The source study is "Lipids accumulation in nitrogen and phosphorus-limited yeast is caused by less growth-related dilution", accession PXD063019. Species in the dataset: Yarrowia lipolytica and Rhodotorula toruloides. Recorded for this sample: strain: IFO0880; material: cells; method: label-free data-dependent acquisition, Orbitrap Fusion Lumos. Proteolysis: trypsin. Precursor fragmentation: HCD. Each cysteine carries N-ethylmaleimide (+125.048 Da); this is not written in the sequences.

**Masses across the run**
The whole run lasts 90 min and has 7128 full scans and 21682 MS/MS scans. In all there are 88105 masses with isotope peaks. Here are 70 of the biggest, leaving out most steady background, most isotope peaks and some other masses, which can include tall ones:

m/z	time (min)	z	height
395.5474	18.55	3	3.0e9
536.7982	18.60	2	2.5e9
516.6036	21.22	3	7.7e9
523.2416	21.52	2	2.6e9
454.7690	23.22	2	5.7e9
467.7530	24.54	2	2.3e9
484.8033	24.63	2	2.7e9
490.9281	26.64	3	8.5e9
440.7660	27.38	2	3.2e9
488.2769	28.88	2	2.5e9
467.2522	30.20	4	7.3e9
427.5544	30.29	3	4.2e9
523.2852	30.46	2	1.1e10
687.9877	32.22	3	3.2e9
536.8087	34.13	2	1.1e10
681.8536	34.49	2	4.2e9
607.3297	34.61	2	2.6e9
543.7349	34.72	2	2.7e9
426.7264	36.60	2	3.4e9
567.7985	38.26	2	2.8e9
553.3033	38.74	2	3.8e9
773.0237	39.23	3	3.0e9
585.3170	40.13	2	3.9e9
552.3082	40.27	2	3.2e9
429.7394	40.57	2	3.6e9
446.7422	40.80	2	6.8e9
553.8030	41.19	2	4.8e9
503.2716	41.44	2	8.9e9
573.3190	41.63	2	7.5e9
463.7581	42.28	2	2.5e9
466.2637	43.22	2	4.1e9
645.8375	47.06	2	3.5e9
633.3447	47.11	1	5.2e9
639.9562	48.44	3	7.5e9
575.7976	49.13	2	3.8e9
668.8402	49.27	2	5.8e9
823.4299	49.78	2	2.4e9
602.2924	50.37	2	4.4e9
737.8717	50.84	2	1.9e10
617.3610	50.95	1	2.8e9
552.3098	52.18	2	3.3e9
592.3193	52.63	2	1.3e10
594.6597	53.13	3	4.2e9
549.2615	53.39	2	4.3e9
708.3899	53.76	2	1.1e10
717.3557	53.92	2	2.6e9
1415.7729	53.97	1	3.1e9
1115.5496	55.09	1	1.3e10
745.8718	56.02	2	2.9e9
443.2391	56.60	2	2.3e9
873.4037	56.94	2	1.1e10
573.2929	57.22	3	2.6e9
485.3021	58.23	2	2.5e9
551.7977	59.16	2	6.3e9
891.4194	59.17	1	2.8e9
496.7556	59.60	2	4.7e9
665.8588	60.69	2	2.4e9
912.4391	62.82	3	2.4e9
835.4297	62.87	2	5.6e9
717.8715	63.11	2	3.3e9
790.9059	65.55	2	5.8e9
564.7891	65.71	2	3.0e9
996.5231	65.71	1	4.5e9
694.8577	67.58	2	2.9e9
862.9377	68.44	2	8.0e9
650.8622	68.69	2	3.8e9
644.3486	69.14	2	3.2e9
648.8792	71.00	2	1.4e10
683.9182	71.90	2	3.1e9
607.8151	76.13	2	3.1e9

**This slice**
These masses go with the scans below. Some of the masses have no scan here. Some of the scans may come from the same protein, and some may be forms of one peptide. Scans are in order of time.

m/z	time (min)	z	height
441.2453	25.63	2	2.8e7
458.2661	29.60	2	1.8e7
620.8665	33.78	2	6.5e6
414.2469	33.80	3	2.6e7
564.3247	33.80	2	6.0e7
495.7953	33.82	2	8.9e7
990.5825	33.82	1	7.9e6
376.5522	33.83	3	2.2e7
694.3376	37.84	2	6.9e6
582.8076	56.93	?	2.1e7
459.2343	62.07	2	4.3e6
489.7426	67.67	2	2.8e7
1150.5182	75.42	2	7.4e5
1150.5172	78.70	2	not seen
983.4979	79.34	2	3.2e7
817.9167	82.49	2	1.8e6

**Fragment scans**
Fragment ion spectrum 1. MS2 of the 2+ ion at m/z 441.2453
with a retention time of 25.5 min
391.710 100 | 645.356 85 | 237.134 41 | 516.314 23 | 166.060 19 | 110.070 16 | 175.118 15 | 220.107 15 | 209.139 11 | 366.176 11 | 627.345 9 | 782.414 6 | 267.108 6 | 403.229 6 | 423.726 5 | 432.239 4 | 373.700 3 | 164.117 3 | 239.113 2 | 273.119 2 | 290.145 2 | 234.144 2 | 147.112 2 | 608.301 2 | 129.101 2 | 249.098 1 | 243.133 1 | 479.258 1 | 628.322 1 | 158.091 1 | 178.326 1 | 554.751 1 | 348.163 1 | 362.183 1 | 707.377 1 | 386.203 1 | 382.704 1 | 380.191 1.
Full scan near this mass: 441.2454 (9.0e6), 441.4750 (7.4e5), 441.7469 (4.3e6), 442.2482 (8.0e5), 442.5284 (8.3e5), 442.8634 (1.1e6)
Candidates:
  VHELLDR, probability 0.99
Protein: General negative regulator of transcription subunit 1 (AAT19DRAFT_13623, A0A2T0AC32)
Matched peaks: y1 (175.118) | y2 (290.145) | y3 (403.229) | y4 (516.314) | y5 (645.356) | y6 (782.414) | y6^2+ (391.710) | b2 (237.134) | b3 (366.176) | b4 (479.258) | b6 (707.377) | y1-NH3 (158.091) | y2-NH3 (273.119) | y3-NH3 (386.203) | y5-H2O (627.345) | y5-NH3 (628.322) | y6-H2O^2+ (382.704) | b3-H2O (348.163) | a2 (209.139) | p-H2O^2+ (432.239) | internal HE-CO (239.113) | internal EL (243.133) | internal HE-H2O (249.098) | internal HE (267.108) | internal HEL-H2O (362.183) | internal HEL (380.191) | imm(H) (110.070)

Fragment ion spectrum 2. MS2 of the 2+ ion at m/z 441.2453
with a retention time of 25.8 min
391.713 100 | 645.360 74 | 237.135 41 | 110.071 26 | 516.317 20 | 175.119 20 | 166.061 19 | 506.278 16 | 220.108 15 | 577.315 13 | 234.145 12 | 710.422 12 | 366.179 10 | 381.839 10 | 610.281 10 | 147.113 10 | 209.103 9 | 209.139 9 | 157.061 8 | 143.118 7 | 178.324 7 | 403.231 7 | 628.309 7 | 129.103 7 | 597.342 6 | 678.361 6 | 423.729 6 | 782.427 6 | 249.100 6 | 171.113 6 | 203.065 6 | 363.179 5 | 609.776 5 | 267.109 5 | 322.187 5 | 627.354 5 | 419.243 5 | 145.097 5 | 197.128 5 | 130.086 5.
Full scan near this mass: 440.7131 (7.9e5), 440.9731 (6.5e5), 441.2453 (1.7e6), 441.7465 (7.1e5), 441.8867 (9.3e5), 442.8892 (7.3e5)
Same precursor as scan 1 and at about the same time. The peaks in common include that scan's b2, b3, y1, y3, y4, y5 and y6^2+.
Candidates:
  VHELLDR, probability 0.95
Protein: General negative regulator of transcription subunit 1 (AAT19DRAFT_13623, A0A2T0AC32)
Matched peaks: y1 (175.119) | y3 (403.231) | y4 (516.317) | y5 (645.360) | y6^2+ (391.713) | b2 (237.135) | b3 (366.179) | y5-H2O (627.354) | a2 (209.139) | internal HE-H2O (249.100) | internal HE (267.109) | imm(H) (110.071)

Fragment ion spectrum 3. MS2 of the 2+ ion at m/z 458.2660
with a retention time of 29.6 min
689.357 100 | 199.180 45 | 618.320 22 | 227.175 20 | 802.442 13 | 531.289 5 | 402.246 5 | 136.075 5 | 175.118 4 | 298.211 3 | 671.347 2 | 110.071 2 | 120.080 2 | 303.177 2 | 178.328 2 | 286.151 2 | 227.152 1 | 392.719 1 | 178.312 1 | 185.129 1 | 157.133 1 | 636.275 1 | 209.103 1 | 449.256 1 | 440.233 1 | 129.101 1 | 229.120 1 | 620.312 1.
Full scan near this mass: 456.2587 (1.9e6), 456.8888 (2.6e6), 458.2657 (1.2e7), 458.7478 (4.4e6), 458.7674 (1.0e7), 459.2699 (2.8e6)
Candidates:
  LLASEVQR, probability 0.99
Protein: a variant or close relative of General negative regulator of transcription subunit 1 (AAT19DRAFT_13623, A0A2T0AC32)
Matched peaks: y1 (175.118) | y2 (303.177) | y3 (402.246) | y4 (531.289) | y5 (618.320) | y6 (689.357) | y7 (802.442) | b2 (227.175) | b3 (298.211) | y2-NH3 (286.151) | y6-H2O (671.347) | y7-H2O^2+ (392.719) | a2 (199.180) | p-H2O^2+ (449.256) | internal LA-CO (157.133) | internal LA (185.129) | internal EV (229.120)

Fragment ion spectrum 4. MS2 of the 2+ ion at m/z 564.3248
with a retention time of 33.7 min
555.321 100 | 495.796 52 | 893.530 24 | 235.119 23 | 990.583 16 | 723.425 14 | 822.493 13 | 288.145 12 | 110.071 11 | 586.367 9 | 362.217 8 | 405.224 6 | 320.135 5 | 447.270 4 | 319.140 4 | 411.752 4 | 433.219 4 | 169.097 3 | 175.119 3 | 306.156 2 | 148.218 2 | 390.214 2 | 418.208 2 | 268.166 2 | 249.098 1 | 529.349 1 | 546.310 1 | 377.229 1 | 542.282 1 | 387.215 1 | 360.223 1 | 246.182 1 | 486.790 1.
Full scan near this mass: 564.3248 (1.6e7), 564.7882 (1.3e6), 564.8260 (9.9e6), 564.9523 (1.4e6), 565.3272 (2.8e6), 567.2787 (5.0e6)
Candidates:
  HPAVHGGILAR, probability 0.99
Protein: Cytidine deaminase-like protein (FGENESH: predicted gene_2.450, A0A0K3CA69)
Matched peaks: y1 (175.119) | y5 (529.349) | y6 (586.367) | y7 (723.425) | y7^2+ (362.217) | y8 (822.493) | y8^2+ (411.752) | y9 (893.530) | y9^2+ (447.270) | y10 (990.583) | y10^2+ (495.796) | b2 (235.119) | b3 (306.156) | b4 (405.224) | b5 (542.282) | b3-H2O (288.145) | b4-H2O (387.215) | a4 (377.229) | p-H2O^2+ (555.321) | internal PA (169.097) | internal PAV (268.166) | imm(H) (110.071)

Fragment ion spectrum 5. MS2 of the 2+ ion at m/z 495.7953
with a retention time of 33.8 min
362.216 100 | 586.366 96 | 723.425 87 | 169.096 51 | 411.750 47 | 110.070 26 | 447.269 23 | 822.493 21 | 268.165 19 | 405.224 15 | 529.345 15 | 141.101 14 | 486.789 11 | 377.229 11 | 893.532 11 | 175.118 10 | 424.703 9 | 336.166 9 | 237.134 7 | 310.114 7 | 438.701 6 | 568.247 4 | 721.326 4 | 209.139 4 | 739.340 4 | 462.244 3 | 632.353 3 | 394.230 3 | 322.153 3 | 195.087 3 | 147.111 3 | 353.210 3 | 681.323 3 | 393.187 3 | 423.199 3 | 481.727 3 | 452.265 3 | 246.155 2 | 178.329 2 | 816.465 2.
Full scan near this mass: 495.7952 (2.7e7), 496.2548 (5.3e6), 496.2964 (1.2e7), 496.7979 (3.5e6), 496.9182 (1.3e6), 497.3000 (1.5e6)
Compared with scan 4, the neutral mass is about 137.06 Da lighter. The two peak together, so the shorter may have broken off the longer in the ion source. The peaks in common include that scan's y5, y6, y7, y7^2+, y8, y8^2+, y9 and y9^2+. Shifted by that mass: that scan's b3 to 169.096 (b2 here), b4 to 268.165 (b3 here), b5 to 405.224 (b4 here).
Candidates:
  PAVHGGILAR, probability 0.99
Protein: Cytidine deaminase-like protein (FGENESH: predicted gene_2.450, A0A0K3CA69)
Matched peaks: y1 (175.118) | y2 (246.155) | y5 (529.345) | y6 (586.366) | y7 (723.425) | y7^2+ (362.216) | y8 (822.493) | y8^2+ (411.750) | y9 (893.532) | y9^2+ (447.269) | b2 (169.096) | b3 (268.165) | b4 (405.224) | b5 (462.244) | b7 (632.353) | b9 (816.465) | a2 (141.101) | a4 (377.229) | p-H2O^2+ (486.789) | internal HG (195.087) | internal VH-CO (209.139) | internal VH (237.134) | imm(H) (110.070)

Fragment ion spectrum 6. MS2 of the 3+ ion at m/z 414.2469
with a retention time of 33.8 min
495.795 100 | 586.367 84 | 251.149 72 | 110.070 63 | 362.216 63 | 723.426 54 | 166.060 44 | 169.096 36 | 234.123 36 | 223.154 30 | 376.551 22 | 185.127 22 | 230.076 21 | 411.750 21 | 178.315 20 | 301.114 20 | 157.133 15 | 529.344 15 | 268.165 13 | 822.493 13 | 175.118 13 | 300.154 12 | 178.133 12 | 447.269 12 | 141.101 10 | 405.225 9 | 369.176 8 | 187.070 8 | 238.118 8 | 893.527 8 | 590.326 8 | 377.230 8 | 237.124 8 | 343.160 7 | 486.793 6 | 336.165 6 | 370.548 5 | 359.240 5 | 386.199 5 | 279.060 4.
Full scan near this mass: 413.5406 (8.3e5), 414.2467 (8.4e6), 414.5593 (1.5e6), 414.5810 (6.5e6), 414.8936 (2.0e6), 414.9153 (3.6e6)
Relative to scan 4, the neutral mass is about 113.08 Da heavier. The two peak together, so the shorter may have broken off the longer in the ion source. The peaks in common include scan 4's y6, y7, y7^2+, y8, y8^2+, y9, y9^2+ and y10^2+.
Candidates:
  LHPAVHGGILAR, probability 0.99
Protein: Cytidine deaminase-like protein (FGENESH: predicted gene_2.450, A0A0K3CA69)
Matched peaks: y1 (175.118) | y3 (359.240) | y5 (529.344) | y6 (586.367) | y7 (723.426) | y7^2+ (362.216) | y8 (822.493) | y8^2+ (411.750) | y9 (893.527) | y9^2+ (447.269) | y10^2+ (495.795) | y11^3+ (376.551) | b2 (251.149) | a2 (223.154) | internal PA-CO (141.101) | internal LA-CO (157.133) | internal PA (169.096) | internal LA (185.127) | internal PAV (268.165) | internal HPAV (405.225) | imm(H) (110.070)

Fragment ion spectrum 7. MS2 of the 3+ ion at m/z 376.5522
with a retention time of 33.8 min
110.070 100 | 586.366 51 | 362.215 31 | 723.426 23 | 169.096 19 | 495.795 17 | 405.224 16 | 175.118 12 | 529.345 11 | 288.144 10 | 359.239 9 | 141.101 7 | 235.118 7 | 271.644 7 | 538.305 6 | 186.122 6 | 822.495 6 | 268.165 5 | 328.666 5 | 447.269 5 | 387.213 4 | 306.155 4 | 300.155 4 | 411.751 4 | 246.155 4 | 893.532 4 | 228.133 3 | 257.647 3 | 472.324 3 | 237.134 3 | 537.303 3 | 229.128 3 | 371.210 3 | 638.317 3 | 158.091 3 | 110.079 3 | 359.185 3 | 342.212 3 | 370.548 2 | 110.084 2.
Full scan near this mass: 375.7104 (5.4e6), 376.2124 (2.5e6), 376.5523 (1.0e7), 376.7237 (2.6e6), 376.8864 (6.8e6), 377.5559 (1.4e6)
Same neutral mass as scan 4, at another charge and at about the same time. Shared peaks include that scan's y6, y7, y7^2+, y8, y8^2+, y9, y9^2+ and y10^2+.
Candidates:
  HPAVHGGILAR, probability 0.99
Protein: Cytidine deaminase-like protein (FGENESH: predicted gene_2.450, A0A0K3CA69)
Matched peaks: y1 (175.118) | y2 (246.155) | y3 (359.239) | y4 (472.324) | y5 (529.345) | y6 (586.366) | y7 (723.426) | y7^2+ (362.215) | y8 (822.495) | y8^2+ (411.751) | y9 (893.532) | y9^2+ (447.269) | y10^2+ (495.795) | b2 (235.118) | b3 (306.155) | b4 (405.224) | b5^2+ (271.644) | b6^2+ (300.155) | b7^2+ (328.666) | y1-NH3 (158.091) | y2-NH3 (229.128) | y3-NH3 (342.212) | b3-H2O (288.144) | b4-H2O (387.213) | b7-H2O (638.317) | p-H2O^3+ (370.548) | internal PA-CO (141.101) | internal PA (169.096) | internal GGI (228.133) | internal VH (237.134) | internal PAV (268.165) | imm(H) (110.070)

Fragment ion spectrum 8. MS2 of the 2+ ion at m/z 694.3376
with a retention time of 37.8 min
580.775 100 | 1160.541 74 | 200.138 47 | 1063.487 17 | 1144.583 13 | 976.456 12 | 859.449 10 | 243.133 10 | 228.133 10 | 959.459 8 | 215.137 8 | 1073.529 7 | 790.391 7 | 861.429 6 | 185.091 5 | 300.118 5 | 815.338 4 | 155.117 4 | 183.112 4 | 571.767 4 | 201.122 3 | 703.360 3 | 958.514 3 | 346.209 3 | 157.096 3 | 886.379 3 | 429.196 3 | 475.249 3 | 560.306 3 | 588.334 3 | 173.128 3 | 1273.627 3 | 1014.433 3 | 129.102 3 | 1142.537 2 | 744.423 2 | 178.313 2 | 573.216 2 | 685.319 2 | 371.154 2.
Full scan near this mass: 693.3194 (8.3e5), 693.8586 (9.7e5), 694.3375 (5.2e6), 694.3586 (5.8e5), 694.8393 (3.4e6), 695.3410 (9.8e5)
Candidates:
  NIPSDASDLEAQK, probability 0.99
Protein: Cytidine deaminase-like protein (FGENESH: predicted gene_2.450, A0A0K3CA69)
Matched peaks: y3 (346.209) | y4 (475.249) | y5 (588.334) | y6 (703.360) | y7 (790.391) | y8 (861.429) | y9 (976.456) | y10 (1063.487) | y11 (1160.541) | y11^2+ (580.775) | y12 (1273.627) | b2 (228.133) | b7 (685.319) | y1-H2O (129.102) | y11-H2O (1142.537) | y11-H2O^2+ (571.767) | a2 (200.138) | internal PS-CO (157.096) | internal PS (185.091) | internal PSD (300.118) | internal PSDA (371.154) | internal PSDASD (573.216)
Probable co-eluting peptide: LEADVDALEVANK, 2+, precursor 693.86. Ions: b2 (243.133) | b4 (429.196) | y5 (560.306) | y7 (744.423) | y8 (859.449) | y9 (958.514) | y11 (1144.583)

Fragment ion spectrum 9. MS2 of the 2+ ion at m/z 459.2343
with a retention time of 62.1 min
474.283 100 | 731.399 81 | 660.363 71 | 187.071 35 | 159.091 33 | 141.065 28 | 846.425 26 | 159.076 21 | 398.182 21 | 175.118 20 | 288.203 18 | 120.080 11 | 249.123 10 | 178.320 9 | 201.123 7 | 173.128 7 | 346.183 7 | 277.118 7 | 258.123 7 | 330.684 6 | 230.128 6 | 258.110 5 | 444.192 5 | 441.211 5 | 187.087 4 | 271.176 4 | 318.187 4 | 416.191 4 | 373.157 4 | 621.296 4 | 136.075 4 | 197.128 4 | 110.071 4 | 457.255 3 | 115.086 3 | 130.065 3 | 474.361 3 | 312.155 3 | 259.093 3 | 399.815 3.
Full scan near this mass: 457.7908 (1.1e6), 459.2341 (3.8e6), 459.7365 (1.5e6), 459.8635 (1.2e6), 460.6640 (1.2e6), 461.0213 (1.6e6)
Candidates:
  ADAWWLR, probability 0.99
Protein: Cytidine deaminase-like protein (FGENESH: predicted gene_2.450, A0A0K3CA69)
Matched peaks: y1 (175.118) | y2 (288.203) | y3 (474.283) | y4 (660.363) | y4^2+ (330.684) | y5 (731.399) | y6 (846.425) | b2 (187.071) | b3 (258.110) | b4 (444.192) | y2-NH3 (271.176) | y3-NH3 (457.255) | a2 (159.076) | a4 (416.191) | internal AW-CO (230.128) | internal AW (258.123) | imm(W) (159.091)

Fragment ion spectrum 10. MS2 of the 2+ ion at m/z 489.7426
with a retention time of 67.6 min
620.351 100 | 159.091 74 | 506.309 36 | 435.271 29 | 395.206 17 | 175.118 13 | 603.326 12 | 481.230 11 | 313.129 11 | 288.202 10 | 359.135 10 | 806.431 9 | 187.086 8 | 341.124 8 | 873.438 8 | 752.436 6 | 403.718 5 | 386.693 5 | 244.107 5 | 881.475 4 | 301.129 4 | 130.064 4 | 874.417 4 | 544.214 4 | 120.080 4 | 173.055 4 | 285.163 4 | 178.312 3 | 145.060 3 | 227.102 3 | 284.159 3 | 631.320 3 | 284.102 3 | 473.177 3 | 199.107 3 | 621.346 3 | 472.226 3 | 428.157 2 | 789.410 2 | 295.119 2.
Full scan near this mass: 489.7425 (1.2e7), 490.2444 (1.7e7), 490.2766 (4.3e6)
Candidates:
  DGWNAFLR, probability 0.99
Protein: General negative regulator of transcription subunit 1 (AAT19DRAFT_13623, A0A2T0AC32)
Matched peaks: y1 (175.118) | y2 (288.202) | y3 (435.271) | y4 (506.309) | y5 (620.351) | y6 (806.431) | y6^2+ (403.718) | b2 (173.055) | b3 (359.135) | b4 (473.177) | b5 (544.214) | y5-NH3 (603.326) | y6-NH3 (789.410) | y6-NH3^2+ (395.206) | b3-H2O (341.124) | a2 (145.060) | p-NH3^2+ (481.230) | internal GW (244.107) | internal WN (301.129) | imm(F) (120.080) | imm(W) (159.091)

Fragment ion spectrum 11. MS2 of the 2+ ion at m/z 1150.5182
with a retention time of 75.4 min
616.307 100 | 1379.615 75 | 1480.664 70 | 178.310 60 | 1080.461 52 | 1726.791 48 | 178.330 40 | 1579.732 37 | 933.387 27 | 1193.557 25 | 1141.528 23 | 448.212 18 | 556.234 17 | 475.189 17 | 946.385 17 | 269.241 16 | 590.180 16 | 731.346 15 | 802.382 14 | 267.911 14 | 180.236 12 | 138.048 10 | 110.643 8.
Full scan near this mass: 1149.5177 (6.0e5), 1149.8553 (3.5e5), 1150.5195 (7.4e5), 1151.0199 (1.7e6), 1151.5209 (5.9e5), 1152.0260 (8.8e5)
Candidates:
  SNGTDVFVTGEIFDSDPAGSER, probability 0.90
Protein: Cytidine deaminase-like protein (FGENESH: predicted gene_2.450, A0A0K3CA69)
Matched peaks: y4 (448.212) | y6 (616.307) | y7 (731.346) | y9 (933.387) | y10 (1080.461) | y11 (1193.557) | y13 (1379.615) | y14 (1480.664) | y15 (1579.732) | y16 (1726.791) | b6-H2O (556.234) | b8-H2O (802.382) | p-H2O^2+ (1141.528)

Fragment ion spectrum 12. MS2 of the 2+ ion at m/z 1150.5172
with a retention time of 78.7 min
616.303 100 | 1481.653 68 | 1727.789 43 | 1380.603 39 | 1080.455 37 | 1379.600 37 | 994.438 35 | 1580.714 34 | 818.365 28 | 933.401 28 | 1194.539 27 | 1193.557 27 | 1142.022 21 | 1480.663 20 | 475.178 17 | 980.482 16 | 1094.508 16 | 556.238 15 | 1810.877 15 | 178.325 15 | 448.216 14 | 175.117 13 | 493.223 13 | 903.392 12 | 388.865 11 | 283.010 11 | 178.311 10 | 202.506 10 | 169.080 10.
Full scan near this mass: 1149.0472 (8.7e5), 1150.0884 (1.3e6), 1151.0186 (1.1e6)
Same precursor as scan 11, but 3 min later. Recurring here: that scan's y4, y6, y9, y10, y11, y13 and y14.
Candidates:
  SNGTDVFVTGEIFDSDPAGSER, probability 0.90
Protein: Cytidine deaminase-like protein (FGENESH: predicted gene_2.450, A0A0K3CA69)
Matched peaks: y1 (175.117) | y4 (448.216) | y6 (616.303) | y8 (818.365) | y9 (933.401) | y10 (1080.455) | y11 (1193.557) | y13 (1379.600) | y14 (1480.663) | b5 (475.178) | b6-H2O (556.238) | p-NH3^2+ (1142.022) | y13 13C (1380.603)

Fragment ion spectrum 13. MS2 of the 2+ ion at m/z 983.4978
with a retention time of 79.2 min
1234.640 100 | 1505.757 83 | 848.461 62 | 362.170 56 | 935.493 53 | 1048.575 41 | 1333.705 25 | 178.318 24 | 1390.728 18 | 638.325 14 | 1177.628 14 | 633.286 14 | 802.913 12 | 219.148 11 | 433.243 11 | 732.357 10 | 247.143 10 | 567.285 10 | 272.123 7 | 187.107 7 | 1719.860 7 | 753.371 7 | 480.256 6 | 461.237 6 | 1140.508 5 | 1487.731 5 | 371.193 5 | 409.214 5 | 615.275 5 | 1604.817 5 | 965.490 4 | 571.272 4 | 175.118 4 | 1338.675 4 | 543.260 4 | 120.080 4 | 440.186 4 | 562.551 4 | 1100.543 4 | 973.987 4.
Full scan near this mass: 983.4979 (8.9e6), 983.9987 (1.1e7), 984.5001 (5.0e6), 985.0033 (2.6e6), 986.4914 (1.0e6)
Candidates:
  VFDVDGVGELSPIASAYAR, probability 0.99
Protein: Cytidine deaminase-like protein (FGENESH: predicted gene_2.450, A0A0K3CA69)
Matched peaks: y1 (175.118) | y3 (409.214) | y4 (480.256) | y5 (567.285) | y6 (638.325) | y8 (848.461) | y9 (935.493) | y10 (1048.575) | y11 (1177.628) | y12 (1234.640) | y13 (1333.705) | y14 (1390.728) | y15 (1505.757) | y15^2+ (753.371) | y16 (1604.817) | y16^2+ (802.913) | y17 (1719.860) | b2 (247.143) | b3 (362.170) | b4 (461.237) | b6 (633.286) | b7 (732.357) | y15-H2O (1487.731) | b6-H2O (615.275) | a2 (219.148) | a4 (433.243) | internal VDG (272.123) | internal VDGV (371.193) | imm(F) (120.080)

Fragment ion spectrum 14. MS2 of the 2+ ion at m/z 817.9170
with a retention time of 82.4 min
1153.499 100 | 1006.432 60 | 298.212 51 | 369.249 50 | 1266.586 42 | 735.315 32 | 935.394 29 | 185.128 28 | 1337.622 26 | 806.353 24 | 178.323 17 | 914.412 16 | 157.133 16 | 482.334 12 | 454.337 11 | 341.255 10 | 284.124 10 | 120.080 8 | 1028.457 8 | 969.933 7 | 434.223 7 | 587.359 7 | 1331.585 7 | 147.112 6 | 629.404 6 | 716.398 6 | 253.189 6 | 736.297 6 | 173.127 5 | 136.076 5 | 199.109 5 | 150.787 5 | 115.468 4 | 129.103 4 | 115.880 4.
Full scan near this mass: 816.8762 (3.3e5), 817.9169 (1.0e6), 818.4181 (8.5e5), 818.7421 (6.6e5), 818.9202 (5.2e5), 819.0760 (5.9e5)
Candidates:
  ALLAIFAEAGEDDATK, probability 0.99
Protein: General negative regulator of transcription subunit 1 (AAT19DRAFT_13623, A0A2T0AC32)
Matched peaks: y1 (147.112) | y4 (434.223) | y7 (735.315) | y8 (806.353) | y9 (935.394) | y10 (1006.432) | y11 (1153.499) | y12 (1266.586) | y13 (1337.622) | b2 (185.128) | b3 (298.212) | b4 (369.249) | b5 (482.334) | b6 (629.404) | y1-H2O (129.103) | a2 (157.133) | a4 (341.255) | a5 (454.337) | imm(F) (120.080)

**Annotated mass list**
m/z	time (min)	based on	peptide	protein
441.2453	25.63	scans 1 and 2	VHELLDR	General negative regulator of transcription subunit 1 (A0A2T0AC32)
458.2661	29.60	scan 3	LLASEVQR	a variant or close relative of General negative regulator of transcription subunit 1 (A0A2T0AC32)
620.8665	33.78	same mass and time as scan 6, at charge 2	LHPAVHGGILAR	Cytidine deaminase-like protein (A0A0K3CA69)
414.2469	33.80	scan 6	LHPAVHGGILAR	Cytidine deaminase-like protein (A0A0K3CA69)
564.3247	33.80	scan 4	HPAVHGGILAR	Cytidine deaminase-like protein (A0A0K3CA69)
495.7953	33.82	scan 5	PAVHGGILAR	Cytidine deaminase-like protein (A0A0K3CA69)
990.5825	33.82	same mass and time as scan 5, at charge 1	PAVHGGILAR	Cytidine deaminase-like protein (A0A0K3CA69)
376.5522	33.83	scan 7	HPAVHGGILAR	Cytidine deaminase-like protein (A0A0K3CA69)
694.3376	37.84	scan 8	NIPSDASDLEAQK	Cytidine deaminase-like protein (A0A0K3CA69)
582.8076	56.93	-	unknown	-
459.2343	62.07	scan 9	ADAWWLR	Cytidine deaminase-like protein (A0A0K3CA69)
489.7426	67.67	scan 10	DGWNAFLR	General negative regulator of transcription subunit 1 (A0A2T0AC32)
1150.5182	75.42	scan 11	SNGTDVFVTGEIFDSDPAGSER	Cytidine deaminase-like protein (A0A0K3CA69)
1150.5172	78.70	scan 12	SNGTDVFVTGEIFDSDPAGSER	Cytidine deaminase-like protein (A0A0K3CA69)
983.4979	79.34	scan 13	VFDVDGVGELSPIASAYAR	Cytidine deaminase-like protein (A0A0K3CA69)
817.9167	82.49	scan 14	ALLAIFAEAGEDDATK	General negative regulator of transcription subunit 1 (A0A2T0AC32)

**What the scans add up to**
- Scans 1, 2, 3, 10 and 14: 4 peptides of General negative regulator of transcription subunit 1 (AAT19DRAFT_13623, A0A2T0AC32) or of its close relatives.
- Scans 4, 5, 6, 7, 8, 9, 11, 12 and 13: 7 peptides of Cytidine deaminase-like protein (FGENESH: predicted gene_2.450, A0A0K3CA69). These scans cover residues 70-94, 307-325, 482-488 and 508-529 of its 619 residues.